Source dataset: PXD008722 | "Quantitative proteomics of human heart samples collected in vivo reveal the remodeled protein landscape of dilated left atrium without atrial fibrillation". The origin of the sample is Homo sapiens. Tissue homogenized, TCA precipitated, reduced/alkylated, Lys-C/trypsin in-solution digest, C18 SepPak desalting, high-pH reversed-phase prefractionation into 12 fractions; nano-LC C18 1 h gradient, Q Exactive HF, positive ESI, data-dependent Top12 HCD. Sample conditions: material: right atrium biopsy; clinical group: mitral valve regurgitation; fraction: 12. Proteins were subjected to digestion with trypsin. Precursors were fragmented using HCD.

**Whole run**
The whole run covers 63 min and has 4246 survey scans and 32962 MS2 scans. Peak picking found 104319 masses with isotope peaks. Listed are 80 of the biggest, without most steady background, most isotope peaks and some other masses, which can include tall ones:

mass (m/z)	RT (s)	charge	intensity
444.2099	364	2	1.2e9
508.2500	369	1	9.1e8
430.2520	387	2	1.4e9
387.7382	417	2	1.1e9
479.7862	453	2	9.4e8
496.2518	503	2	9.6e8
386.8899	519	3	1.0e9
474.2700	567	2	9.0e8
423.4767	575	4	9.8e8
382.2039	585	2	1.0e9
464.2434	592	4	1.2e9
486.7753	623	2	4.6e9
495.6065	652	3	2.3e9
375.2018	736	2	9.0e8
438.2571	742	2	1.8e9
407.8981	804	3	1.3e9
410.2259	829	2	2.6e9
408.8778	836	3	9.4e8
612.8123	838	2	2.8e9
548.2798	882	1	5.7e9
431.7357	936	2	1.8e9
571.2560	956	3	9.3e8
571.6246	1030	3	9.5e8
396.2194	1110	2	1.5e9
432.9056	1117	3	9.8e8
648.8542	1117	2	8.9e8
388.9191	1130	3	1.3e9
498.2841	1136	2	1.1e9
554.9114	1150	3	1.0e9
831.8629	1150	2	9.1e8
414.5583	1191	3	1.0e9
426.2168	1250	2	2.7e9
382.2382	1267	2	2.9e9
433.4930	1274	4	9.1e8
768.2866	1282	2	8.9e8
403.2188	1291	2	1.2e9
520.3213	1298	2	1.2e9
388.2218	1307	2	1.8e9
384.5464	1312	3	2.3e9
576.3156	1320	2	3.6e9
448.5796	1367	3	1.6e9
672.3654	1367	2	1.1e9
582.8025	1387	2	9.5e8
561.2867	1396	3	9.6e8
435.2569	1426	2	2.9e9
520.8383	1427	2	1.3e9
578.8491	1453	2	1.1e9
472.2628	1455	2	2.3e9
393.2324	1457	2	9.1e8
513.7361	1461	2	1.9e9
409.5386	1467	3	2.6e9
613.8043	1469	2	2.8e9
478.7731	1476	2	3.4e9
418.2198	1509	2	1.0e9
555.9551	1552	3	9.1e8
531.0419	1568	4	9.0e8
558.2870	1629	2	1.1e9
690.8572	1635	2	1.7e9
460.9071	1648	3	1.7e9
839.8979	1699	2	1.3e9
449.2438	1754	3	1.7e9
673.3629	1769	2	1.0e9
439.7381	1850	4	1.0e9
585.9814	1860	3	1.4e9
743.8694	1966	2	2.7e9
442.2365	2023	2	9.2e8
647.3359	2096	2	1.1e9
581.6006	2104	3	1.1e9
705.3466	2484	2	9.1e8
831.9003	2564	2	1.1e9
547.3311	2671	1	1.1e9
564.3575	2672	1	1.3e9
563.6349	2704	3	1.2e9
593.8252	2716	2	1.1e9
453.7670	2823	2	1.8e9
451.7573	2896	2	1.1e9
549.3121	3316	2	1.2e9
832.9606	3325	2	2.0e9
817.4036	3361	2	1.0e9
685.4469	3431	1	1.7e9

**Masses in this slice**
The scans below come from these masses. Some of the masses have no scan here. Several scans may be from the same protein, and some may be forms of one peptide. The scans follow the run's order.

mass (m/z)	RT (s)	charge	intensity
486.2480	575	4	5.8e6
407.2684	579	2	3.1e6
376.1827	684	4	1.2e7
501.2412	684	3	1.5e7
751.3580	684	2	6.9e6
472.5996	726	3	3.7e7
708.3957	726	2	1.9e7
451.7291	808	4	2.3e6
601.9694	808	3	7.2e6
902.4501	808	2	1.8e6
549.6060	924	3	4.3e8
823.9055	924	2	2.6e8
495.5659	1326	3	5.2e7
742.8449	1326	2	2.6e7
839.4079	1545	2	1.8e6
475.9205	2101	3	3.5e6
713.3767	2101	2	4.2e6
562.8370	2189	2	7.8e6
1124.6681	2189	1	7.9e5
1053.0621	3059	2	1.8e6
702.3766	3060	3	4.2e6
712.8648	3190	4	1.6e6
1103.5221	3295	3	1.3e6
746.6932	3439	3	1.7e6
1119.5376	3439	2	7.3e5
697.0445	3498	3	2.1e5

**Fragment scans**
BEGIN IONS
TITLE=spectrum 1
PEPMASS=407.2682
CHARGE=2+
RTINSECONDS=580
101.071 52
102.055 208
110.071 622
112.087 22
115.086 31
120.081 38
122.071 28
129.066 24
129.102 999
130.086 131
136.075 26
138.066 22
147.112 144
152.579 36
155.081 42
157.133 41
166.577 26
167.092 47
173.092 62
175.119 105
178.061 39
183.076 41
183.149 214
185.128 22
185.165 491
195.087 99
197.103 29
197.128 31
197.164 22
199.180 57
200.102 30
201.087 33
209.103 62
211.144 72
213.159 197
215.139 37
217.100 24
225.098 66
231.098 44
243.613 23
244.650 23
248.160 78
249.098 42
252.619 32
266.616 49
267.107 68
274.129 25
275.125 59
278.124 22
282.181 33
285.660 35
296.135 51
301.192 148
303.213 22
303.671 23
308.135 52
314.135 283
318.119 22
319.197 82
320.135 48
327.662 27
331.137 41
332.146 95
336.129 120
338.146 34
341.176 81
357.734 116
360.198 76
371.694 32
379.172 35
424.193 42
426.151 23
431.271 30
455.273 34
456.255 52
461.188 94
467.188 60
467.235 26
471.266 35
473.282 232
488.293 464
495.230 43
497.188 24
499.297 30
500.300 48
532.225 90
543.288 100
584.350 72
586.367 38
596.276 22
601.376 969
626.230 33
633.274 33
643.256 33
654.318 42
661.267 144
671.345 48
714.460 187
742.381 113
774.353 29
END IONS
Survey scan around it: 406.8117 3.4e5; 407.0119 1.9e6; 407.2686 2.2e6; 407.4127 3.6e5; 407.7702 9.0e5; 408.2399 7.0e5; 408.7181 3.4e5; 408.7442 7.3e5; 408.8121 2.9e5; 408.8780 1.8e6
Assigned peaks: 147.112 [y1 +K]; 303.213 [y2 +R]; 431.271 [y3 +Q]; 488.293 [y4 +G]; 244.650 [y4++]; 601.376 [y5 +L]; 301.192 [y5++]; 714.460 [y6 +L]; 357.734 [y6++]; 213.159 [b2 +VL]; 129.102 [y1-H2O]; 130.086 [y1-NH3]; 471.266 [y4-NH3]; 584.350 [y5-NH3]; 185.165 [a2]; 455.273 [LGQR internal]; 101.071 [immonium Q]; 112.087 [immonium R-NH3]
Suggested sequence: VLLGQRK
P(correct): 95%
Lower-ranked matches: nothing close
Source protein: Tensin-2 (TNS2, Q63HR2) (or a close relative)

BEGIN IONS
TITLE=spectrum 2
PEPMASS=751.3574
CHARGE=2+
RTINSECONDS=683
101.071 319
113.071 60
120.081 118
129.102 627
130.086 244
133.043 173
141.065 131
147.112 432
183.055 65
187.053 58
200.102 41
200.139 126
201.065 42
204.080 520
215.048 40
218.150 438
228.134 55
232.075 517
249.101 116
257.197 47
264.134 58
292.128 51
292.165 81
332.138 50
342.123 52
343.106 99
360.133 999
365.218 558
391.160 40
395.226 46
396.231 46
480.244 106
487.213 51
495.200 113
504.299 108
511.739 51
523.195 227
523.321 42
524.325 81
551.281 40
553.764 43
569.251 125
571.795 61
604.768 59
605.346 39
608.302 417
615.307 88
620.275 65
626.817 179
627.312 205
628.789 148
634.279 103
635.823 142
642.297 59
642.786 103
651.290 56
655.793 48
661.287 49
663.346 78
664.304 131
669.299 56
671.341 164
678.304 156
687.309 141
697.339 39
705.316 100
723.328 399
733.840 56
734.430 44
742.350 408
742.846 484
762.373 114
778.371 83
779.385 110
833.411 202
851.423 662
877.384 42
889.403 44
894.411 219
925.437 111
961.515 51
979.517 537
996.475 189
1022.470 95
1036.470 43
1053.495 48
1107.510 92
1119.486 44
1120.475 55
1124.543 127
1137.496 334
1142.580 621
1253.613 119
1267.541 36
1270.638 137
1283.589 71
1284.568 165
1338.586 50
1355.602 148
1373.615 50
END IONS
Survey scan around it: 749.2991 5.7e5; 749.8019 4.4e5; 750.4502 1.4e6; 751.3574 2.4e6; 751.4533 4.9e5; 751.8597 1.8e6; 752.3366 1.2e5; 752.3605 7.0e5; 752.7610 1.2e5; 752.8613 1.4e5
Assigned peaks: 147.112 [y1 +K]; 218.150 [y2 +A]; 365.218 [y3 +F]; 480.244 [y4 +D]; 551.281 [y5 +A]; 608.302 [y6 +G]; 723.328 [y7 +D]; 851.423 [y8 +K]; 979.517 [y9 +K]; 1142.580 [y10 +Y]; 571.795 [y10++]; 1270.638 [y11 +Q]; 635.823 [y11++]; 671.341 [y12++ +A]; 232.075 [b2 +C(cam)A]; 360.133 [b3 +Q]; 523.195 [b4 +Y]; 651.290 [b5 +K]; 779.385 [b6 +K]; 894.411 [b7 +D]; 1022.470 [b9 +GA]; 511.739 [b9++]; 1137.496 [b10 +D]; 569.251 [b10++]; 1284.568 [b11 +F]; 642.786 [b11++]; 1355.602 [b12 +A]; 678.304 [b12++]; 129.102 [y1-H2O]; 130.086 [y1-NH3]; 200.139 [y2-H2O]; 705.316 [y7-H2O]; 833.411 [y8-H2O]; 961.515 [y9-H2O]; 1253.613 [y11-NH3]; 626.817 [y11-H2O++]; 627.312 [y11-NH3++]; 342.123 [b3-H2O]; 343.106 [b3-NH3]; 877.384 [b7-NH3]; 1119.486 [b10-H2O]; 1120.475 [b10-NH3]; 1267.541 [b11-NH3]; 1338.586 [b12-NH3]; 669.299 [b12-H2O++]; 133.043 [a1]; 204.080 [a2]; 332.138 [a3]; 495.200 [a4]; 742.350 [precursor-H2O++]; 742.846 [precursor-NH3++]; 200.102 [AQ internal]; 257.197 [KK internal]; 264.134 [QY-CO internal]; 292.128 [QY internal]; 292.165 [YK internal]; 391.160 [GADF internal]; 101.071 [immonium Q]; 120.081 [immonium F]
Suggested sequence: C(cam)AQYKKDGADFAK
P(correct): 99%
Lower-ranked matches: nothing close
Source protein: Fructose-bisphosphate aldolase A (ALDOA, P04075) (or a close relative)

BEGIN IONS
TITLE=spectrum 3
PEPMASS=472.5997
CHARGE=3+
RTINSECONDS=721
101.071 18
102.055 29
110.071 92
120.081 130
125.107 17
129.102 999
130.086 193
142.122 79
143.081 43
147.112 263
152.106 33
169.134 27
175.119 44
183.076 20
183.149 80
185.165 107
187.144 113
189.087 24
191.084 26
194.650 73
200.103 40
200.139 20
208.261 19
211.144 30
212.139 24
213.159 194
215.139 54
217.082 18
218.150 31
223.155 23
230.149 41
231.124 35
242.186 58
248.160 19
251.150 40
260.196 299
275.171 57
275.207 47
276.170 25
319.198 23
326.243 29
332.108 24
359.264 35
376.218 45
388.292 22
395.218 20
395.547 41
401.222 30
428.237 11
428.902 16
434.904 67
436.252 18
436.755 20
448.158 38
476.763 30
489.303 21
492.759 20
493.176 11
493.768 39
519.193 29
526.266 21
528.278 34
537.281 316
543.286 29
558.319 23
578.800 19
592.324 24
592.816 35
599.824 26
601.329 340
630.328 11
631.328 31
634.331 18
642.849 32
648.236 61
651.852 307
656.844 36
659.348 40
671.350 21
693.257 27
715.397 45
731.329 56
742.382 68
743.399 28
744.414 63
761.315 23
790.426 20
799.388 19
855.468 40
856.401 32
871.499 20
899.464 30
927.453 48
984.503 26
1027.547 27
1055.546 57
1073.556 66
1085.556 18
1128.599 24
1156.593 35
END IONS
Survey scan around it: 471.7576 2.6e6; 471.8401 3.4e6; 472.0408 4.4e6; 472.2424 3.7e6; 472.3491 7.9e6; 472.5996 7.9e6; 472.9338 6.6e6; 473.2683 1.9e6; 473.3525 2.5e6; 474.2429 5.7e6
Assigned peaks: 147.112 [y1 +K]; 218.150 [y2 +A]; 275.171 [y3 +G]; 376.218 [y4 +T]; 489.303 [y5 +L]; 715.397 [y7 +PE]; 871.499 [y8 +R]; 436.252 [y8++]; 493.768 [y9++ +D]; 1073.556 [y10 +S]; 537.281 [y10++]; 601.329 [y11++ +K]; 401.222 [y11+++]; 651.852 [y12++ +T]; 434.904 [y12+++]; 215.139 [b2 +LT]; 599.824 [b11++]; 129.102 [y1-H2O]; 130.086 [y1-NH3]; 200.139 [y2-H2O]; 1055.546 [y10-H2O]; 528.278 [y10-H2O++]; 592.324 [y11-H2O++]; 592.816 [y11-NH3++]; 642.849 [y12-H2O++]; 187.144 [a2]; 102.055 [immonium E]; 436.755 [y8++ 13C]
Suggested sequence: LTKSDRPELTGAK
P(correct): 99%
Lower-ranked matches: nothing close
Source protein: Electron transfer flavoprotein subunit alpha, mitochondrial (ETFA, P13804)

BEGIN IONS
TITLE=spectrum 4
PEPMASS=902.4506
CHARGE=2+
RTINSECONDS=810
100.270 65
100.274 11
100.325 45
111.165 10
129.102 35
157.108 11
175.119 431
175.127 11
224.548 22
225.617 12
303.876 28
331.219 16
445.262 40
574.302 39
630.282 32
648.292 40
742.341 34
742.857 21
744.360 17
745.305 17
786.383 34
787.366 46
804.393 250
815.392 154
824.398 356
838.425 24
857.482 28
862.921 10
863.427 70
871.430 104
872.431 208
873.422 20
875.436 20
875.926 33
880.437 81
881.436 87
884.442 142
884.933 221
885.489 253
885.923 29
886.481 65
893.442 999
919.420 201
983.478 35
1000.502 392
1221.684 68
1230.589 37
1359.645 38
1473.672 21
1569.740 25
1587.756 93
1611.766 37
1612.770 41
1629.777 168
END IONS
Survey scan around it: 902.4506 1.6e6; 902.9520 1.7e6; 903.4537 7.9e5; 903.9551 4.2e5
Assigned peaks: 175.119 [y1 +R]; 331.219 [y2 +R]; 445.262 [y3 +N]; 574.302 [y4 +E]; 804.393 [y6 +TE]; 919.420 [y7 +N(deam)]; 824.398 [y14++]; 1000.502 [b9]; 1230.589 [b11 +TE]; 1359.645 [b12 +E]; 1473.672 [b13 +N]; 1629.777 [b14 +R]; 815.392 [b14++]; 157.108 [y1-H2O]; 786.383 [y6-H2O]; 787.366 [y6-NH3]; 983.478 [b9-NH3]; 1611.766 [b14-H2O]; 893.442 [precursor-H2O++]; 1612.770 [b14-H2O 13C]
Suggested sequence: RLQSIGTEN(deam)TEENRR
P(correct): 99%
Lower-ranked matches: nothing close
Source protein: Fructose-bisphosphate aldolase A (ALDOA, P04075)

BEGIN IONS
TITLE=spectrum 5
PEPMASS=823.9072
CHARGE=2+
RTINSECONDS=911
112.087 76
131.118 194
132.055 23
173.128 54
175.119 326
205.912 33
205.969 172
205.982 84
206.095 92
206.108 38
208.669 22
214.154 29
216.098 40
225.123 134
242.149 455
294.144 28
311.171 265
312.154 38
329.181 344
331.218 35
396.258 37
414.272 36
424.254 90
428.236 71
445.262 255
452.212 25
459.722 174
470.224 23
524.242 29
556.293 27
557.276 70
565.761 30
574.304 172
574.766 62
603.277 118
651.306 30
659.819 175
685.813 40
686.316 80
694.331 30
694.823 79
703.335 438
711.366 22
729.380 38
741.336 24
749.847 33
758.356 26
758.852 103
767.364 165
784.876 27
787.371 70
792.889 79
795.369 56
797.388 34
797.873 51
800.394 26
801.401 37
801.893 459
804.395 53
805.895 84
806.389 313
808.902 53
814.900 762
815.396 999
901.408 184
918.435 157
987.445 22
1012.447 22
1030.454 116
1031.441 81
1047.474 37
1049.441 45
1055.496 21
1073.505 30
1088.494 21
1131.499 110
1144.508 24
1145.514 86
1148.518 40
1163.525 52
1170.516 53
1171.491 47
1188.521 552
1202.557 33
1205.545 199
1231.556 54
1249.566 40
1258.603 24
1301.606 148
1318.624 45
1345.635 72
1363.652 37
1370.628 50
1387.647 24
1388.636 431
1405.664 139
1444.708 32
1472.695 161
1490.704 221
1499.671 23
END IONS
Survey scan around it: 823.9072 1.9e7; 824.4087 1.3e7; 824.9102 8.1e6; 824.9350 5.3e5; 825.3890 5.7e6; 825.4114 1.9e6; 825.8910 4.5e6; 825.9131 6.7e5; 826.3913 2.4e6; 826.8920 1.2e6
Against scan 4, the neutral mass is about 157.09 Da lighter. The peaks in common include scan 4's y1, y2, y3, y4 and y6. Shifted by that mass: scan 4's b11 to 1073.505 (b10 here), b12 to 1202.557 (b11 here), b14 to 1472.695 (b13 here).
Assigned peaks: 175.119 [y1 +R]; 331.218 [y2 +R]; 445.262 [y3 +N]; 574.304 [y4 +E]; 804.395 [y6 +TE]; 918.435 [y7 +N]; 459.722 [y7++]; 1047.474 [y8 +E]; 524.242 [y8++]; 1148.518 [y9 +T]; 574.766 [y9++]; 1205.545 [y10 +G]; 603.277 [y10++]; 1318.624 [y11 +I]; 659.819 [y11++]; 1405.664 [y12 +S]; 767.364 [y13++ +Q]; 242.149 [b2 +LQ]; 329.181 [b3 +S]; 729.380 [b7]; 1073.505 [b10 +NTE]; 1202.557 [b11 +E]; 1472.695 [b13 +NR]; 428.236 [y3-NH3]; 556.293 [y4-H2O]; 557.276 [y4-NH3]; 686.316 [y5-NH3]; 787.371 [y6-NH3]; 901.408 [y7-NH3]; 1030.454 [y8-NH3]; 1131.499 [y9-NH3]; 565.761 [y9-H2O++]; 1188.521 [y10-NH3]; 1301.606 [y11-NH3]; 651.306 [y11-NH3++]; 1387.647 [y12-H2O]; 1388.636 [y12-NH3]; 694.331 [y12-H2O++]; 694.823 [y12-NH3++]; 758.356 [y13-H2O++]; 758.852 [y13-NH3++]; 225.123 [b2-NH3]; 311.171 [b3-H2O]; 312.154 [b3-NH3]; 424.254 [b4-H2O]; 711.366 [b7-H2O]; 1055.496 [b10-H2O]; 214.154 [a2]; 814.900 [precursor-H2O++]; 815.396 [precursor-NH3++]; 216.098 [QS internal]; 112.087 [immonium R-NH3]
Suggested sequence: LQSIGTENTEENRR
P(correct): 99%
Lower-ranked matches: nothing close
Source protein: Fructose-bisphosphate aldolase A (ALDOA, P04075)

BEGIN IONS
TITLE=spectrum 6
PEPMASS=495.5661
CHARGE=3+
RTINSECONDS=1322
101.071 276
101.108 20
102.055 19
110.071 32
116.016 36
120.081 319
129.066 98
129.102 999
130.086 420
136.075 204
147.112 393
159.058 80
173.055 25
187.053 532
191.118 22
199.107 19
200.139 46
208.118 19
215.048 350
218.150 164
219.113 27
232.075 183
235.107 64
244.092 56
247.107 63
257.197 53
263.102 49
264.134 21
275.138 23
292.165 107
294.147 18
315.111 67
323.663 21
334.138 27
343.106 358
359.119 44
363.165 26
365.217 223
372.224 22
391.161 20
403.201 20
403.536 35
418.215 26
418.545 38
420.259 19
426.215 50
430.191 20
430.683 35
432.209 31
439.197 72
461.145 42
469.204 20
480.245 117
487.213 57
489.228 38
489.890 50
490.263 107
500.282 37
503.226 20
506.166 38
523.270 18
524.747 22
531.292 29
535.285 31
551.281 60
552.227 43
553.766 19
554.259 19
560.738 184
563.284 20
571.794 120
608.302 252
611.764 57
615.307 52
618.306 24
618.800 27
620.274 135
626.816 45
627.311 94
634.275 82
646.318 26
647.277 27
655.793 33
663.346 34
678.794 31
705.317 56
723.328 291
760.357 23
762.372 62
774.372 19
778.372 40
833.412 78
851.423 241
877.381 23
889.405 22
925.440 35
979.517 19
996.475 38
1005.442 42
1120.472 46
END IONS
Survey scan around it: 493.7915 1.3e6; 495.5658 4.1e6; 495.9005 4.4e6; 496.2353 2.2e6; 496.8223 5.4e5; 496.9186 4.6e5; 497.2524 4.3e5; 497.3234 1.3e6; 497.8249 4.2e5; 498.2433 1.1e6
Compared with scan 2, this peptide measures about 17.02 Da lighter. Recurring here: scan 2's y3, y4, y5, y6, y7, y8, y9 and y10++. Shifted by that mass: that scan's b2 to 215.048, b3 to 343.106, b4 to 506.166, b7 to 877.381, b9 to 1005.442.
Assigned peaks: 147.112 [y1 +K]; 218.150 [y2 +A]; 365.217 [y3 +F]; 480.245 [y4 +D]; 551.281 [y5 +A]; 608.302 [y6 +G]; 723.328 [y7 +D]; 851.423 [y8 +K]; 426.215 [y8++]; 979.517 [y9 +K]; 490.263 [y9++]; 571.794 [y10++ +Y]; 215.048 [b2 +C(pyrocam)A]; 343.106 [b3 +Q]; 506.166 [b4 +Y]; 877.381 [b7 +KKD]; 439.197 [b7++]; 1005.442 [b9 +GA]; 503.226 [b9++]; 1120.472 [b10 +D]; 560.738 [b10++]; 129.102 [y1-H2O]; 130.086 [y1-NH3]; 200.139 [y2-H2O]; 705.317 [y7-H2O]; 833.412 [y8-H2O]; 563.284 [y10-NH3++]; 626.816 [y11-H2O++]; 627.311 [y11-NH3++]; 430.191 [b7-H2O++]; 430.683 [b7-NH3++]; 552.227 [b10-NH3++]; 116.016 [a1]; 187.053 [a2]; 315.111 [a3]; 489.890 [precursor-NH3+++]; 129.066 [GA internal]; 173.055 [DG internal]; 191.118 [FA-CO internal]; 219.113 [FA internal]; 235.107 [DF-CO internal]; 244.092 [DGA internal]; 257.197 [KK internal]; 263.102 [DF internal]; 292.165 [YK internal]; 334.138 [ADF internal]; 359.119 [DGAD internal]; 363.165 [AQY internal]; 372.224 [KKD internal]; 391.161 [GADF internal]; 420.259 [YKK internal]; 535.285 [YKKD internal]; 101.071 [immonium Q]; 101.108 [immonium K]; 120.081 [immonium F]; 136.075 [immonium Y]
Suggested sequence: C(pyrocam)AQYKKDGADFAK
P(correct): 75%
Lower-ranked matches: nothing close
Source protein: Fructose-bisphosphate aldolase A (ALDOA, P04075) (or a close relative), if the peptide is right

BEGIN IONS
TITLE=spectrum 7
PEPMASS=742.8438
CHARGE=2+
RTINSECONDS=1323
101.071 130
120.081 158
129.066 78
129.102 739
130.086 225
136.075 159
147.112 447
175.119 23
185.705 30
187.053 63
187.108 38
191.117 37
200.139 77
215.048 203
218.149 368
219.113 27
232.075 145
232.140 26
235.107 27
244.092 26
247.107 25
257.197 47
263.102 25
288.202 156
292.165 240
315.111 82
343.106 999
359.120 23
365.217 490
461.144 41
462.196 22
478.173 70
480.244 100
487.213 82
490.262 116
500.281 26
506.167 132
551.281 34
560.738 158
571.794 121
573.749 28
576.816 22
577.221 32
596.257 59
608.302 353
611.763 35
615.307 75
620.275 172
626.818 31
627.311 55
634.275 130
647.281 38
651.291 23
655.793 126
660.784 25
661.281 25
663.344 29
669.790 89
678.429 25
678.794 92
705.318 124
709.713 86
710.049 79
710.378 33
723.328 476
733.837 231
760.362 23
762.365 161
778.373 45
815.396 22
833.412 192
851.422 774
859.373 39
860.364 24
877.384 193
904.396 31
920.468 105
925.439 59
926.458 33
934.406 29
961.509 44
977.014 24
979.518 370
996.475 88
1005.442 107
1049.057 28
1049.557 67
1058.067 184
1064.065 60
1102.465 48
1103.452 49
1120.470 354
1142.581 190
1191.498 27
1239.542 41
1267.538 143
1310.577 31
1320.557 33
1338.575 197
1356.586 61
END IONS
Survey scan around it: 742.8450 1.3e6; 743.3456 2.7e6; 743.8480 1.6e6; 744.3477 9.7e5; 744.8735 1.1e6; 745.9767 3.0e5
Relative to scan 2, the neutral mass is about 17.03 Da lighter. Recurring here: that scan's y4, y5, y6, y7, y8, y9, y10 and y10++. Moved by the same mass: that scan's b2 to 215.048, b3 to 343.106, b4 to 506.167, b6 to 762.365, b7 to 877.384.
Assigned peaks: 147.112 [y1 +K]; 218.149 [y2 +A]; 365.217 [y3 +F]; 480.244 [y4 +D]; 551.281 [y5 +A]; 608.302 [y6 +G]; 723.328 [y7 +D]; 851.422 [y8 +K]; 979.518 [y9 +K]; 490.262 [y9++]; 1142.581 [y10 +Y]; 571.794 [y10++]; 215.048 [b2 +C(pyrocam)A]; 343.106 [b3 +Q]; 506.167 [b4 +Y]; 762.365 [b6 +KK]; 877.384 [b7 +D]; 934.406 [b8 +G]; 1005.442 [b9 +A]; 1120.470 [b10 +D]; 560.738 [b10++]; 1267.538 [b11 +F]; 1338.575 [b12 +A]; 669.790 [b12++]; 129.102 [y1-H2O]; 130.086 [y1-NH3]; 200.139 [y2-H2O]; 705.318 [y7-H2O]; 833.412 [y8-H2O]; 961.509 [y9-H2O]; 626.818 [y11-H2O++]; 627.311 [y11-NH3++]; 859.373 [b7-H2O]; 860.364 [b7-NH3]; 1102.465 [b10-H2O]; 1103.452 [b10-NH3]; 1320.557 [b12-H2O]; 660.784 [b12-H2O++]; 661.281 [b12-NH3++]; 187.053 [a2]; 315.111 [a3]; 478.173 [a4]; 1239.542 [a11]; 1310.577 [a12]; 733.837 [precursor-H2O++]; 129.066 [GA internal]; 191.117 [FA-CO internal]; 219.113 [FA internal]; 235.107 [DF-CO internal]; 244.092 [DGA internal]; 257.197 [KK internal]; 263.102 [DF internal]; 292.165 [YK internal]; 359.120 [DGAD internal]; 101.071 [immonium Q]; 120.081 [immonium F]; 136.075 [immonium Y]
Suggested sequence: C(pyrocam)AQYKKDGADFAK
P(correct): 75%
Lower-ranked matches: nothing close
Source protein: Fructose-bisphosphate aldolase A (ALDOA, P04075) (or a close relative), if the peptide is right

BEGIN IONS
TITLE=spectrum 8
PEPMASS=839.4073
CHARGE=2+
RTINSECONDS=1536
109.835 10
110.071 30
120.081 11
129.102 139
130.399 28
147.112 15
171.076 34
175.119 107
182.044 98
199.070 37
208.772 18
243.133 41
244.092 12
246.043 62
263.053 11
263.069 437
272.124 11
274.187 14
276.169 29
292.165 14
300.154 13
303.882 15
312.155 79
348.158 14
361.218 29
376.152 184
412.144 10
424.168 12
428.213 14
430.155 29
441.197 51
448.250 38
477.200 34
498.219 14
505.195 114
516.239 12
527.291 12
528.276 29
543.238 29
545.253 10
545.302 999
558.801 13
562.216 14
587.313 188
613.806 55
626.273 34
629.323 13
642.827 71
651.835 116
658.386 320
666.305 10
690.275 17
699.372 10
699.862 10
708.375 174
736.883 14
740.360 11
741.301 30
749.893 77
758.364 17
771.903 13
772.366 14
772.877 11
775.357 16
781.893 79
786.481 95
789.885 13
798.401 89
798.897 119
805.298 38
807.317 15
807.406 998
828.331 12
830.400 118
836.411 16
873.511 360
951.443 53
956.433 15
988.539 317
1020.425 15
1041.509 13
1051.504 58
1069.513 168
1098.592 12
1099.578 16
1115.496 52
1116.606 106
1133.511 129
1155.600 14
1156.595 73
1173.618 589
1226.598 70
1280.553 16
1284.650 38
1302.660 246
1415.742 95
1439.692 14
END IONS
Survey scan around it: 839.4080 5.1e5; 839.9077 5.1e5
Assigned peaks: 175.119 [y1 +R]; 274.187 [y2 +V]; 361.218 [y3 +S]; 448.250 [y4 +S]; 545.302 [y5 +P]; 658.386 [y6 +L]; 786.481 [y7 +K]; 873.511 [y8 +S]; 988.539 [y9 +D]; 1116.606 [y10 +Q]; 558.801 [y10++]; 1173.618 [y11 +G]; 587.313 [y11++]; 1302.660 [y12 +E]; 651.835 [y12++]; 1415.742 [y13 +L]; 708.375 [y13++]; 781.893 [y14++ +M(ox)]; 263.069 [b2 +DM(ox)]; 376.152 [b3 +L]; 505.195 [b4 +E]; 562.216 [b5 +G]; 690.275 [b6 +Q]; 805.298 [b7 +D]; 1020.425 [b9 +SK]; 1133.511 [b10 +L]; 527.291 [y5-H2O]; 528.276 [y5-NH3]; 1098.592 [y10-H2O]; 1099.578 [y10-NH3]; 1155.600 [y11-H2O]; 1156.595 [y11-NH3]; 1284.650 [y12-H2O]; 642.827 [y12-H2O++]; 699.372 [y13-H2O++]; 699.862 [y13-NH3++]; 749.893 [y14-CH4SO++]; 199.070 [b2-CH4SO]; 312.155 [b3-CH4SO]; 441.197 [b4-CH4SO]; 498.219 [b5-CH4SO]; 626.273 [b6-CH4SO]; 741.301 [b7-CH4SO]; 828.331 [b8-CH4SO]; 956.433 [b9-CH4SO]; 1069.513 [b10-CH4SO]; 1115.496 [b10-H2O]; 1439.692 [b14-CH4SO]; 348.158 [a3]; 477.200 [a4]; 807.406 [precursor-CH4SO++]; 830.400 [precursor-H2O++]; 243.133 [LE internal]; 244.092 [QD internal]; 272.124 [PSS internal]; 300.154 [LEG internal]; 428.213 [LEGQ internal]; 430.155 [EGQD internal]
Suggested sequence: DM(ox)LEGQDSKLPSSVR
P(correct): 99%
Lower-ranked matches: nothing close
Source protein: WD repeat-containing protein 37 (WDR37, Q9Y2I8)

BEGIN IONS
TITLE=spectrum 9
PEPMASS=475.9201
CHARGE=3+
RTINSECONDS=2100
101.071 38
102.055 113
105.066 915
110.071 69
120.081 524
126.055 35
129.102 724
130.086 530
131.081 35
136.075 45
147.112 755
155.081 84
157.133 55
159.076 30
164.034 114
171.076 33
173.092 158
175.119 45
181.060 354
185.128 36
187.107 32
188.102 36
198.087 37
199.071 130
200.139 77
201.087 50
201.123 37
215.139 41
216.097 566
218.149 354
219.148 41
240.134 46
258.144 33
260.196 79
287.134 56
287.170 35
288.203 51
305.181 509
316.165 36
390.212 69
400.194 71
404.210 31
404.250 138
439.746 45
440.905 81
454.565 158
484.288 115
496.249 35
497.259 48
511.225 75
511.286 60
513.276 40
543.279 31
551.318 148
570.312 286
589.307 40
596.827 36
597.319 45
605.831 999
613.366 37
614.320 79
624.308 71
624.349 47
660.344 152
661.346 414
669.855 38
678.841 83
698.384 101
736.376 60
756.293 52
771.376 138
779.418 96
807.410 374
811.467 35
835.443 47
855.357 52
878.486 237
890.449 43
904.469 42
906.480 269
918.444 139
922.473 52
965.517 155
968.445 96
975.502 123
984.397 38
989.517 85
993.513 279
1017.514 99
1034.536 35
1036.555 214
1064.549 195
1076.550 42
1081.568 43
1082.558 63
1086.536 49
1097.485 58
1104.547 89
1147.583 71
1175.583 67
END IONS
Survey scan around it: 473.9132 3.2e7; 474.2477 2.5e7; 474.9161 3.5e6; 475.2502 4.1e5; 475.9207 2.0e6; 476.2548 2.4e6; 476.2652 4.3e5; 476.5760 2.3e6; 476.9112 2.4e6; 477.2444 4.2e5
Assigned peaks: 147.112 [y1 +K]; 218.149 [y2 +A]; 305.181 [y3 +S]; 404.250 [y4 +V]; 551.318 [y5 +F]; 698.384 [y6 +F]; 811.467 [y7 +I]; 484.288 [y8++ +R]; 570.312 [y10++ +GD]; 605.831 [y11++ +A]; 669.855 [y12++ +Q]; 216.097 [b2 +SQ]; 287.134 [b3 +A]; 129.102 [y1-H2O]; 130.086 [y1-NH3]; 200.139 [y2-H2O]; 201.123 [y2-NH3]; 287.170 [y3-H2O]; 596.827 [y11-H2O++]; 597.319 [y11-NH3++]; 661.346 [y12-NH3++]; 198.087 [b2-H2O]; 199.071 [b2-NH3]; 1104.547 [b10-NH3]; 188.102 [a2]; 131.081 [SA-CO internal]; 159.076 [SA internal]; 187.107 [VS internal]; 240.134 [VSA-H2O internal]; 258.144 [VSA internal]; 400.194 [AGDR internal]; 101.071 [immonium Q]; 120.081 [immonium F]
Suggested sequence: SQAGDRIFFVSAK
P(correct): 99%
Lower-ranked matches: nothing close
Source protein: Mitofusin-2 (MFN2, O95140)

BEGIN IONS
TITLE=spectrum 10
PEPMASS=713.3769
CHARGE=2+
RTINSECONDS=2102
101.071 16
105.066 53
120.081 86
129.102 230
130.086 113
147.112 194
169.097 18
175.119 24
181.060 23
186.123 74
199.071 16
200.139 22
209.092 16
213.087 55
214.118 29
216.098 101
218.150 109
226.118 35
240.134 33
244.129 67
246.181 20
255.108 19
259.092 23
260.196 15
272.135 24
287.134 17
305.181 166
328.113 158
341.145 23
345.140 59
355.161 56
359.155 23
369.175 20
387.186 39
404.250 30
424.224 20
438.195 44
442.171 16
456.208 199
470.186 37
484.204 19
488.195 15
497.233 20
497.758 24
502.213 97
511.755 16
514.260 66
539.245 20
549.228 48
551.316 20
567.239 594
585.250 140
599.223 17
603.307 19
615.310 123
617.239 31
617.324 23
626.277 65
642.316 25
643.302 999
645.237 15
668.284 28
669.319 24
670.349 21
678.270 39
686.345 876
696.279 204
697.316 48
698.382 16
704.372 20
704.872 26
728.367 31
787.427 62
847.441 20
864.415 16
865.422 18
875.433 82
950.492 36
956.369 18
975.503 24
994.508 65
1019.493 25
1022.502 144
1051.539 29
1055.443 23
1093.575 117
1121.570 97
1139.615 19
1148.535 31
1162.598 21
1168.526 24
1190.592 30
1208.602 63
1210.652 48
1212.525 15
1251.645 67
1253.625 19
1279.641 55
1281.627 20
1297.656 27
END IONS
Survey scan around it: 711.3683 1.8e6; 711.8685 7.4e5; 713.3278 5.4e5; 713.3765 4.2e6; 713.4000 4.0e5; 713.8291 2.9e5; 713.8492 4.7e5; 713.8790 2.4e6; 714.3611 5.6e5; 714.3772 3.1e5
The same neutral mass as scan 9, in a different charge state and at about the same time. Recurring here: scan 9's b2, b3, y1, y2, y3, y4, y5 and y6.
Assigned peaks: 147.112 [y1 +K]; 218.150 [y2 +A]; 305.181 [y3 +S]; 404.250 [y4 +V]; 551.316 [y5 +F]; 698.382 [y6 +F]; 1139.615 [y10]; 1210.652 [y11 +A]; 216.098 [b2 +SQ]; 287.134 [b3 +A]; 728.367 [b7]; 875.433 [b8 +F]; 1022.502 [b9 +F]; 511.755 [b9++]; 1121.570 [b10 +V]; 1208.602 [b11 +S]; 1279.641 [b12 +A]; 129.102 [y1-H2O]; 130.086 [y1-NH3]; 200.139 [y2-H2O]; 199.071 [b2-NH3]; 1190.592 [b11-H2O]; 847.441 [a8]; 994.508 [a9]; 1093.575 [a10]; 1251.645 [a12]; 704.372 [precursor-H2O++]; 101.071 [immonium Q]; 120.081 [immonium F]; 704.872 [precursor-H2O++ 13C]
Suggested sequence: SQAGDRIFFVSAK
P(correct): 99%
Lower-ranked matches: nothing close
Source protein: Mitofusin-2 (MFN2, O95140)

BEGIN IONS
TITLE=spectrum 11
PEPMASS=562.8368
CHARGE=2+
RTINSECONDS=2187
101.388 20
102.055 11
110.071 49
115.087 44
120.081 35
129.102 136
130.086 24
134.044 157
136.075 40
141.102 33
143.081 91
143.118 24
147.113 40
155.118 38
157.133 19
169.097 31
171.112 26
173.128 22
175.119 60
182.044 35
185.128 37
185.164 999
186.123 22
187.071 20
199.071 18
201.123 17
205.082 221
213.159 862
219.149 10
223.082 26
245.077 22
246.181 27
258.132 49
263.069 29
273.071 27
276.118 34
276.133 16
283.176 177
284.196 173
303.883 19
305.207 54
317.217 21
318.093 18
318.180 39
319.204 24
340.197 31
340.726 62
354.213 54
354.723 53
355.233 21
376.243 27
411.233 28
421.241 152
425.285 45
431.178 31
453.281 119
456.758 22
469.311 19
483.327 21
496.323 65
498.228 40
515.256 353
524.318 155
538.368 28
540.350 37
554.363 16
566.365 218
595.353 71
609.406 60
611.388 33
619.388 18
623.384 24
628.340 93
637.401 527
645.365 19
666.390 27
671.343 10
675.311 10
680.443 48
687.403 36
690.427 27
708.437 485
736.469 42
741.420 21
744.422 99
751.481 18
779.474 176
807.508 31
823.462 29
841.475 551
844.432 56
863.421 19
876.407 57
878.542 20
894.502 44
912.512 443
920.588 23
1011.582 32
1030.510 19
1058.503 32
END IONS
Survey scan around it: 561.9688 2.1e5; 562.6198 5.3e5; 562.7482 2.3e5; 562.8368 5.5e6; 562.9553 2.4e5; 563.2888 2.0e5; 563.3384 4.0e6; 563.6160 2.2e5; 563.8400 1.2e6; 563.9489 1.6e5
Assigned peaks: 134.044 [y1 +D]; 205.082 [y2 +A]; 276.118 [y3 +A]; 687.403 [y7]; 744.422 [y8 +G]; 841.475 [y9 +P]; 421.241 [y9++]; 912.512 [y10 +A]; 456.758 [y10++]; 1011.582 [y11 +V]; 213.159 [b2 +IV]; 284.196 [b3 +A]; 566.365 [b6 +PGK]; 623.384 [b7 +G]; 736.469 [b8 +I]; 920.588 [b10 +LA]; 187.071 [y2-H2O]; 823.462 [y9-H2O]; 894.502 [y10-H2O]; 185.164 [a2]; 538.368 [a6]; 115.087 [AA-CO internal]; 141.102 [AP-CO internal]; 143.081 [AA internal]; 143.118 [VA-CO internal]; 157.133 [LA-CO internal]; 169.097 [AP internal]; 171.112 [VA internal]; 185.128 [LA internal]; 186.123 [GK internal]; 283.176 [PGK internal]; 340.197 [PGKG internal]; 354.213 [APGK internal]; 355.233 [GILA internal]; 453.281 [PGKGI internal]
Suggested sequence: IVAPGKGILAAD
P(correct): 99%
Lower-ranked matches: nothing close
Source protein: Fructose-bisphosphate aldolase A (ALDOA, P04075) (or a close relative)

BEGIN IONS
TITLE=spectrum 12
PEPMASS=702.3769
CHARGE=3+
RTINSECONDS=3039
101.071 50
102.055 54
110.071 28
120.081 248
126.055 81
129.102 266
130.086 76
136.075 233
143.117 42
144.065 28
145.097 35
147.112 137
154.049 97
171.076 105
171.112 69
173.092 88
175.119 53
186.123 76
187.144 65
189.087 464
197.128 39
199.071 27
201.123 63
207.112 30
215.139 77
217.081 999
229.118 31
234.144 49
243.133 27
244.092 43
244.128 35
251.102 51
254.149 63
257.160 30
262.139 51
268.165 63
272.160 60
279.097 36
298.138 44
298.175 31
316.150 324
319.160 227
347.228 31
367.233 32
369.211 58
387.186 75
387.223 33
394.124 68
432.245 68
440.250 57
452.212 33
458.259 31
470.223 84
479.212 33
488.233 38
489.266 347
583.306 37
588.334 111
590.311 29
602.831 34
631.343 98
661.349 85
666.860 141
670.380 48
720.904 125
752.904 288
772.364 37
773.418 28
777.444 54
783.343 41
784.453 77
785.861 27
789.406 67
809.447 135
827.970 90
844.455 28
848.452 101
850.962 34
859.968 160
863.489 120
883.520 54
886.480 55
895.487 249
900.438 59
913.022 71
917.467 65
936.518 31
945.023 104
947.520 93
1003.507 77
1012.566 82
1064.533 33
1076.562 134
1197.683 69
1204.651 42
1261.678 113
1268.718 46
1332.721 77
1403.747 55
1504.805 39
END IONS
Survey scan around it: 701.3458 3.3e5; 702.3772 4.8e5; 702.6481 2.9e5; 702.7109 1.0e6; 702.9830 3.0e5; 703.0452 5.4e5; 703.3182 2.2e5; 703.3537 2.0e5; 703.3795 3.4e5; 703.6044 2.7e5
Assigned peaks: 147.112 [y1 +K]; 262.139 [y2 +D]; 319.160 [y3 +G]; 432.245 [y4 +I]; 489.266 [y5 +G]; 588.334 [y6 +V]; 848.452 [y8 +M(ox)L]; 947.520 [y9 +V]; 1076.562 [y10 +E]; 1204.651 [y11 +K]; 602.831 [y11++]; 1261.678 [y12 +G]; 631.343 [y12++]; 1332.721 [y13 +A]; 666.860 [y13++]; 1403.747 [y14 +A]; 1504.805 [y15 +T]; 752.904 [y15++]; 809.447 [y16++ +L]; 859.968 [y17++ +T]; 895.487 [y18++ +A]; 945.023 [y19++ +V]; 217.081 [b2 +SE]; 316.150 [b3 +V]; 387.186 [b4 +A]; 488.233 [b5 +T]; 129.102 [y1-H2O]; 130.086 [y1-NH3]; 244.128 [y2-H2O]; 784.453 [y8-CH4SO]; 883.520 [y9-CH4SO]; 1012.566 [y10-CH4SO]; 1197.683 [y12-CH4SO]; 1268.718 [y13-CH4SO]; 720.904 [y15-CH4SO++]; 777.444 [y16-CH4SO++]; 827.970 [y17-CH4SO++]; 850.962 [y17-H2O++]; 863.489 [y18-CH4SO++]; 886.480 [y18-H2O++]; 913.022 [y19-CH4SO++]; 199.071 [b2-H2O]; 298.138 [b3-H2O]; 470.223 [b5-H2O]; 583.306 [b6-H2O]; 189.087 [a2]; 143.117 [VA-CO internal]; 145.097 [AT-CO internal]; 171.112 [VA internal]; 173.092 [AT internal]; 186.123 [GK internal]; 187.144 [TL-CO internal]; 197.128 [TL-H2O internal]; 201.123 [EV-CO internal]; 215.139 [TL internal]; 229.118 [EV internal]; 254.149 [VAT-H2O internal]; 257.160 [AGK internal]; 272.160 [VAT internal]; 387.223 [ATLT internal]; 102.055 [immonium E]
Suggested sequence: SEVATLTAAGKEVM(ox)LVGIGDK
P(correct): 99%
Lower-ranked matches: nothing close
Source protein: ATP synthase F(1) complex subunit gamma, mitochondrial (ATP5F1C, P36542)

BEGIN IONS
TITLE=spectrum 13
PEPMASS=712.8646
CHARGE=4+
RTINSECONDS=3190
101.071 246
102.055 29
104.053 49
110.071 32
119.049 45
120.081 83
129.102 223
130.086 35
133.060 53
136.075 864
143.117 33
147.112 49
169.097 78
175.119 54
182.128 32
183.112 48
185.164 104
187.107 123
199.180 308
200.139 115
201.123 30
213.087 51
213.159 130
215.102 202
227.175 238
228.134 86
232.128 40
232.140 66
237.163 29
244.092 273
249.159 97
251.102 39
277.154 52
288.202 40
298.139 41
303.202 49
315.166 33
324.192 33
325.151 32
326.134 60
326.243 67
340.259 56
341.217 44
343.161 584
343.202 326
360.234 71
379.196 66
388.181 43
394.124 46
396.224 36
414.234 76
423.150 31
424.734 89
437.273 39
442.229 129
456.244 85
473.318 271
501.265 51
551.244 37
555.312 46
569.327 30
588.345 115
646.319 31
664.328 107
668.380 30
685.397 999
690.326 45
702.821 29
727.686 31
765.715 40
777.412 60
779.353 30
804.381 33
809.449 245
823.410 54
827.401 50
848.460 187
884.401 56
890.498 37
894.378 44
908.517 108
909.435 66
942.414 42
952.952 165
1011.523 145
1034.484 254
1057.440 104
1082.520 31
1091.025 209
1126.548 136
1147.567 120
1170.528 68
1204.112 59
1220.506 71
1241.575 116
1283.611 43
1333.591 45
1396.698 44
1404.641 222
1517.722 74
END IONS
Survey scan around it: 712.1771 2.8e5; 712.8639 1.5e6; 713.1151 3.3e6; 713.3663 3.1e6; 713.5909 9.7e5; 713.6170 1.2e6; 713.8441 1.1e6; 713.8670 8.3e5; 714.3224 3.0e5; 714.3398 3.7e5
Assigned peaks: 175.119 [y1 +R]; 232.140 [y2 +G]; 360.234 [y3 +K]; 473.318 [y4 +L]; 237.163 [y4++]; 588.345 [y5 +D]; 685.397 [y6 +P]; 343.202 [y6++]; 848.460 [y7 +Y]; 424.734 [y7++]; 1011.523 [y8 +Y]; 1126.548 [y9 +D]; 1241.575 [y10 +D]; 1404.641 [y11 +Y]; 702.821 [y11++]; 1517.722 [y12 +I]; 823.410 [y13++ +K]; 909.435 [y15++ +GD]; 952.952 [y16++ +S]; 1034.484 [y17++ +Y]; 1091.025 [y18++ +L]; 727.686 [y18+++]; 1147.567 [y19++ +I]; 1204.112 [y20++ +I]; 215.102 [b2 +VD]; 343.161 [b3 +Q]; 442.229 [b4 +V]; 555.312 [b5 +I]; 1082.520 [b18++]; 325.151 [b3-H2O]; 326.134 [b3-NH3]; 187.107 [a2]; 315.166 [a3]; 414.234 [a4]; 185.164 [VI-CO internal]; 199.180 [II-CO internal]; 200.139 [QV-CO internal]; 213.087 [PD internal]; 213.159 [VI internal]; 227.175 [II internal]; 228.134 [QV internal]; 244.092 [DQ internal]; 249.159 [LY-CO internal]; 251.102 [YS internal]; 277.154 [LY internal]; 326.243 [VII internal]; 340.259 [IIL internal]; 341.217 [QVI internal]; 388.181 [SGDK internal]; 394.124 [YDD internal]; 423.150 [YSGD internal]; 456.244 [DQVI internal]; 101.071 [immonium Q]; 136.075 [immonium Y]
Suggested sequence: VDQVIILYSGDKIYDDYYPDLKGR
P(correct): 99%
Lower-ranked matches: nothing close
Source protein: Coxsackievirus and adenovirus receptor (CXADR, P78310)

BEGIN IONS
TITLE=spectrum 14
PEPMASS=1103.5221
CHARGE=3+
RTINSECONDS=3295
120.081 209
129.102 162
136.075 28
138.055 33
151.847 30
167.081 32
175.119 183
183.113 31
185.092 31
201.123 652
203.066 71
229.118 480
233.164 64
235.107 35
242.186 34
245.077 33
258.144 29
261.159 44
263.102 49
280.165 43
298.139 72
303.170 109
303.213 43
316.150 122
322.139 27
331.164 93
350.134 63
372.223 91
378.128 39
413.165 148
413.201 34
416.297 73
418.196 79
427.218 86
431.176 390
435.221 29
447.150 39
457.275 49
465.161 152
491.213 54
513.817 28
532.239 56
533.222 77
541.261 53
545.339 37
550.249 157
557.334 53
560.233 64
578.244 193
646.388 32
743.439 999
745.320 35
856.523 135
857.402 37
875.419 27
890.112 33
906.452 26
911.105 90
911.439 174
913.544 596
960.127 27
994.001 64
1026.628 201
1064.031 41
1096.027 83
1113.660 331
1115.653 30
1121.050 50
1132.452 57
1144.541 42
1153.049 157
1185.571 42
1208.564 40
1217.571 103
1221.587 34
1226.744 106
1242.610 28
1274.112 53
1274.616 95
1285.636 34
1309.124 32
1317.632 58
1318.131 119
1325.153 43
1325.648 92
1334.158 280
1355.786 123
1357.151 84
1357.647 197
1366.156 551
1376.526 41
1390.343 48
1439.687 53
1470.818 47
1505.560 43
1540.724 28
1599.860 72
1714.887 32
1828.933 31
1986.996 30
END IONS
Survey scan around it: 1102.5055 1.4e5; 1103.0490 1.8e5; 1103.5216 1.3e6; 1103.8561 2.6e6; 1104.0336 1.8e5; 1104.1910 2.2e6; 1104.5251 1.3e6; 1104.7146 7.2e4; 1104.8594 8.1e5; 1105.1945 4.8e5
Assigned peaks: 175.119 [y1 +R]; 303.213 [y2 +K]; 416.297 [y3 +L]; 545.339 [y4 +E]; 646.388 [y5 +T]; 743.439 [y6 +P]; 372.223 [y6++]; 856.523 [y7 +L]; 913.544 [y8 +G]; 457.275 [y8++]; 1026.628 [y9 +L]; 513.817 [y9++]; 1113.660 [y10 +S]; 557.334 [y10++]; 1226.744 [y11 +L]; 1355.786 [y12 +E]; 1470.818 [y13 +D]; 1599.860 [y14 +E]; 1714.887 [y15 +D]; 1828.933 [y16 +N]; 1986.996 [y18 +GT]; 994.001 [y18++]; 1096.027 [y20++ +GM(ox)]; 1153.049 [y21++ +N]; 1217.571 [y22++ +E]; 1274.112 [y23++ +L]; 1317.632 [y24++ +S]; 1366.156 [y25++ +P]; 1439.687 [y26++ +F]; 1540.724 [y28++ +SD]; 229.118 [b2 +DL]; 316.150 [b3 +S]; 431.176 [b4 +D]; 578.244 [b5 +F]; 875.419 [b8 +PSL]; 906.452 [y16-NH3++]; 1064.031 [y20-CH4SO++]; 1121.050 [y21-CH4SO++]; 1144.541 [y21-NH3++]; 1185.571 [y22-CH4SO++]; 1208.564 [y22-H2O++]; 1285.636 [y24-CH4SO++]; 1309.124 [y24-NH3++]; 1334.158 [y25-CH4SO++]; 1357.151 [y25-H2O++]; 1357.647 [y25-NH3++]; 298.139 [b3-H2O]; 413.165 [b4-H2O]; 560.233 [b5-H2O]; 857.402 [b8-H2O]; 201.123 [a2]; 550.249 [a5]; 167.081 [PS-H2O internal]; 185.092 [PS internal]; 203.066 [SD internal]; 235.107 [DF-CO internal]; 242.186 [LK internal]; 245.077 [DE internal]; 258.144 [SLG internal]; 263.102 [DF internal]; 350.134 [SDF internal]; 427.218 [PSLE internal]; 541.261 [PSLEN internal]; 120.081 [immonium F]; 1274.616 [y23++ 13C]; 1318.131 [y24++ 13C]
Suggested sequence: DLSDFPSLENGM(ox)GTNDEDELSLGLPTELKR
P(correct): 99%
Lower-ranked matches: nothing close
Source protein: Reticulophagy regulator 1 (RETREG1, Q9H6L5)

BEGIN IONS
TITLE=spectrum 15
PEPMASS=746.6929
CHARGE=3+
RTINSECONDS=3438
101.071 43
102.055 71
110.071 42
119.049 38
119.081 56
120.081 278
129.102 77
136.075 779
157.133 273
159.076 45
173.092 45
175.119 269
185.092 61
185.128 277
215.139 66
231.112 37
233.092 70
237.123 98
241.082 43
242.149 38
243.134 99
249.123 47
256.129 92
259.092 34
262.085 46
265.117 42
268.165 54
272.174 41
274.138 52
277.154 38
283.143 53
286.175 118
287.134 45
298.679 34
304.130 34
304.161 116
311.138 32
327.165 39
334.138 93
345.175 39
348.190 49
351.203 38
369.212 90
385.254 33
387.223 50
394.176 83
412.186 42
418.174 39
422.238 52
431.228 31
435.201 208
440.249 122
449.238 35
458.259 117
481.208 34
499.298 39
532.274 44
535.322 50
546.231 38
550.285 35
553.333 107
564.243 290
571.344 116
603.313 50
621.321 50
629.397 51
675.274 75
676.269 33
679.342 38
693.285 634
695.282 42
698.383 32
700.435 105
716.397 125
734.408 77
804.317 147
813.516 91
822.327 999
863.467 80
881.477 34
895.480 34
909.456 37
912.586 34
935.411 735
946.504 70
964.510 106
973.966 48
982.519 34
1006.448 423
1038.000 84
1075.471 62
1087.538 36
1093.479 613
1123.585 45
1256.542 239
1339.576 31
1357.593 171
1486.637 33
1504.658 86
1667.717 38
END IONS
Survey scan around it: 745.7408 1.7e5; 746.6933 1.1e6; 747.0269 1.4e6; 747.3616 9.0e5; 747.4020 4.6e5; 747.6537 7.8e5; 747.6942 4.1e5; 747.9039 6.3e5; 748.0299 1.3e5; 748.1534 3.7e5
Assigned peaks: 175.119 [y1 +R]; 304.161 [y2 +E]; 435.201 [y3 +M]; 564.243 [y4 +E]; 693.285 [y5 +E]; 822.327 [y6 +E]; 935.411 [y7 +L]; 1006.448 [y8 +A]; 1093.479 [y9 +S]; 1256.542 [y10 +Y]; 1357.593 [y11 +T]; 1504.658 [y12 +F]; 1667.717 [y13 +Y]; 185.128 [b2 +LA]; 286.175 [b3 +T]; 387.223 [b4 +T]; 458.259 [b5 +A]; 571.344 [b6 +L]; 734.408 [b7 +Y]; 881.477 [b8 +F]; 982.519 [b9 +T]; 287.134 [y2-NH3]; 418.174 [y3-NH3]; 546.231 [y4-H2O]; 675.274 [y5-H2O]; 804.317 [y6-H2O]; 1075.471 [y9-H2O]; 1339.576 [y11-H2O]; 1486.637 [y12-H2O]; 268.165 [b3-H2O]; 369.212 [b4-H2O]; 440.249 [b5-H2O]; 553.333 [b6-H2O]; 716.397 [b7-H2O]; 863.467 [b8-H2O]; 964.510 [b9-H2O]; 157.133 [a2]; 159.076 [SA internal]; 173.092 [AT internal]; 215.139 [LE-CO internal]; 231.112 [FT-H2O internal]; 237.123 [TY-CO internal]; 241.082 [EE-H2O internal]; 243.134 [LE internal]; 249.123 [FT internal]; 256.129 [ATT-H2O internal]; 259.092 [EE internal]; 265.117 [TY internal]; 274.138 [ATT internal]; 277.154 [LY internal]; 283.143 [YF-CO internal]; 311.138 [YF internal]; 345.175 [ATTA internal]; 348.190 [ALY internal]; 394.176 [YFT-H2O internal]; 412.186 [YFT internal]; 449.238 [TALY internal]; 102.055 [immonium E]; 120.081 [immonium F]; 136.075 [immonium Y]
Suggested sequence: LATTALYFTYSALEEEMER
P(correct): 99%
Lower-ranked matches: nothing close
Source protein: Heme oxygenase 2 (HMOX2, P30519)

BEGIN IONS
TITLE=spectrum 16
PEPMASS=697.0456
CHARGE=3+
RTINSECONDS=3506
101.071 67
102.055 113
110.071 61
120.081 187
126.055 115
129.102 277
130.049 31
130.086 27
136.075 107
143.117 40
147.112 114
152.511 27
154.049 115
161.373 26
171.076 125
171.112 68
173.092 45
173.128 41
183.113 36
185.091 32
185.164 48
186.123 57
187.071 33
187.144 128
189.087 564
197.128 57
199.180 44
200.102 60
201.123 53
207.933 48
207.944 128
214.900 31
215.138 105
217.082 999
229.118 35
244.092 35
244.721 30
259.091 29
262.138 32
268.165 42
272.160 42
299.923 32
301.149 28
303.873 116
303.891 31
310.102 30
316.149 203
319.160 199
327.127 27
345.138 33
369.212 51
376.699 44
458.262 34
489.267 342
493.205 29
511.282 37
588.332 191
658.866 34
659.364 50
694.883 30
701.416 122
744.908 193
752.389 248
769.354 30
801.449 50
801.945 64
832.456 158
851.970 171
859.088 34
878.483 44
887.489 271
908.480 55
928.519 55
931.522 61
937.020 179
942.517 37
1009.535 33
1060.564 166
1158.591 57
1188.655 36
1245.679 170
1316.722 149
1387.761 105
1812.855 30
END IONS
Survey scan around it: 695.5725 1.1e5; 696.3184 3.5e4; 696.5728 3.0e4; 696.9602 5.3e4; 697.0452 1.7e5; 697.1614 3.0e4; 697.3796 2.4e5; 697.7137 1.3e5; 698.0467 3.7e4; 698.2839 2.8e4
Against scan 12, this peptide measures about 15.99 Da lighter. Shared peaks include that scan's b2, b3, y1, y2, y3, y5 and y6. Shifted by that mass: scan 12's y8 to 832.456, y9 to 931.522, y10 to 1060.564, y11 to 1188.655, y12 to 1245.679.
Assigned peaks: 147.112 [y1 +K]; 262.138 [y2 +D]; 319.160 [y3 +G]; 489.267 [y5 +GI]; 588.332 [y6 +V]; 701.416 [y7 +L]; 832.456 [y8 +M]; 931.522 [y9 +V]; 1060.564 [y10 +E]; 1188.655 [y11 +K]; 1245.679 [y12 +G]; 1316.722 [y13 +A]; 658.866 [y13++]; 1387.761 [y14 +A]; 744.908 [y15++ +T]; 801.449 [y16++ +L]; 851.970 [y17++ +T]; 887.489 [y18++ +A]; 937.020 [y19++ +V]; 217.082 [b2 +SE]; 316.149 [b3 +V]; 1158.591 [b12]; 129.102 [y1-H2O]; 130.086 [y1-NH3]; 301.149 [y3-H2O]; 878.483 [y18-H2O++]; 928.519 [y19-NH3++]; 189.087 [a2]; 143.117 [VA-CO internal]; 171.112 [VA internal]; 173.092 [AT internal]; 186.123 [GK internal]; 187.144 [TL-CO internal]; 197.128 [TL-H2O internal]; 200.102 [AAG internal]; 201.123 [EV-CO internal]; 215.138 [TL internal]; 229.118 [EV internal]; 272.160 [VAT internal]; 102.055 [immonium E]; 659.364 [y13++ 13C]; 801.945 [y16++ 13C]
Suggested sequence: SEVATLTAAGKEVMLVGIGDK
P(correct): 99%
Lower-ranked matches: nothing close
Source protein: ATP synthase F(1) complex subunit gamma, mitochondrial (ATP5F1C, P36542)

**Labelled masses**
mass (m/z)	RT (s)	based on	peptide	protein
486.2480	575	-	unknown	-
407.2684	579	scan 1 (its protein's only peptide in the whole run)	VLLGQRK	TNS2 (or a close relative) (rests on one peptide)
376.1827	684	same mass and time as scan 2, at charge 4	C(cam)AQYKKDGADFAK	ALDOA (or a close relative)
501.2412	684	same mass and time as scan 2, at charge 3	C(cam)AQYKKDGADFAK	ALDOA (or a close relative)
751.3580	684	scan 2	C(cam)AQYKKDGADFAK	ALDOA (or a close relative)
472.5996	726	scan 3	LTKSDRPELTGAK	ETFA
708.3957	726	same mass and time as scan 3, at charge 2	LTKSDRPELTGAK	ETFA
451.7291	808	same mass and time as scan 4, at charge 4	RLQSIGTEN(deam)TEENRR	ALDOA
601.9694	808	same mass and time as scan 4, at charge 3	RLQSIGTEN(deam)TEENRR	ALDOA
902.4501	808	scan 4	RLQSIGTEN(deam)TEENRR	ALDOA
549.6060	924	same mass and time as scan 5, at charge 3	LQSIGTENTEENRR	ALDOA
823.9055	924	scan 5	LQSIGTENTEENRR	ALDOA
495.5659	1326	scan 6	C(pyrocam)AQYKKDGADFAK (uncertain)	ALDOA (or a close relative), if the peptide is right
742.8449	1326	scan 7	C(pyrocam)AQYKKDGADFAK (uncertain)	ALDOA (or a close relative), if the peptide is right
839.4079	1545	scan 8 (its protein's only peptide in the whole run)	DM(ox)LEGQDSKLPSSVR	WDR37 (rests on one peptide)
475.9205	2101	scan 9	SQAGDRIFFVSAK	MFN2
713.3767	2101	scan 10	SQAGDRIFFVSAK	MFN2
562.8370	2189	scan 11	IVAPGKGILAAD	ALDOA (or a close relative)
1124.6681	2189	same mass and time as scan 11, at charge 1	IVAPGKGILAAD	ALDOA (or a close relative)
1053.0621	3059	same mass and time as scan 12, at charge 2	SEVATLTAAGKEVM(ox)LVGIGDK	ATP5F1C
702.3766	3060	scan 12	SEVATLTAAGKEVM(ox)LVGIGDK	ATP5F1C
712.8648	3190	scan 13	VDQVIILYSGDKIYDDYYPDLKGR	CXADR
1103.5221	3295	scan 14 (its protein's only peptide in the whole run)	DLSDFPSLENGM(ox)GTNDEDELSLGLPTELKR	RETREG1 (rests on one peptide)
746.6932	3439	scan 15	LATTALYFTYSALEEEMER	HMOX2
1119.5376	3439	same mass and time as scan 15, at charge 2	LATTALYFTYSALEEEMER	HMOX2
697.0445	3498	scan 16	SEVATLTAAGKEVMLVGIGDK	ATP5F1C

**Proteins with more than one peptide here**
- Scans 2, 4, 5 and 11: 4 peptides of Fructose-bisphosphate aldolase A (ALDOA, P04075). These scans cover residues 23-34, 43-57 and 135-147 of its 364 residues. 2 of the peptides could also come from a close relative. Scans 6 and 7 may belong here too.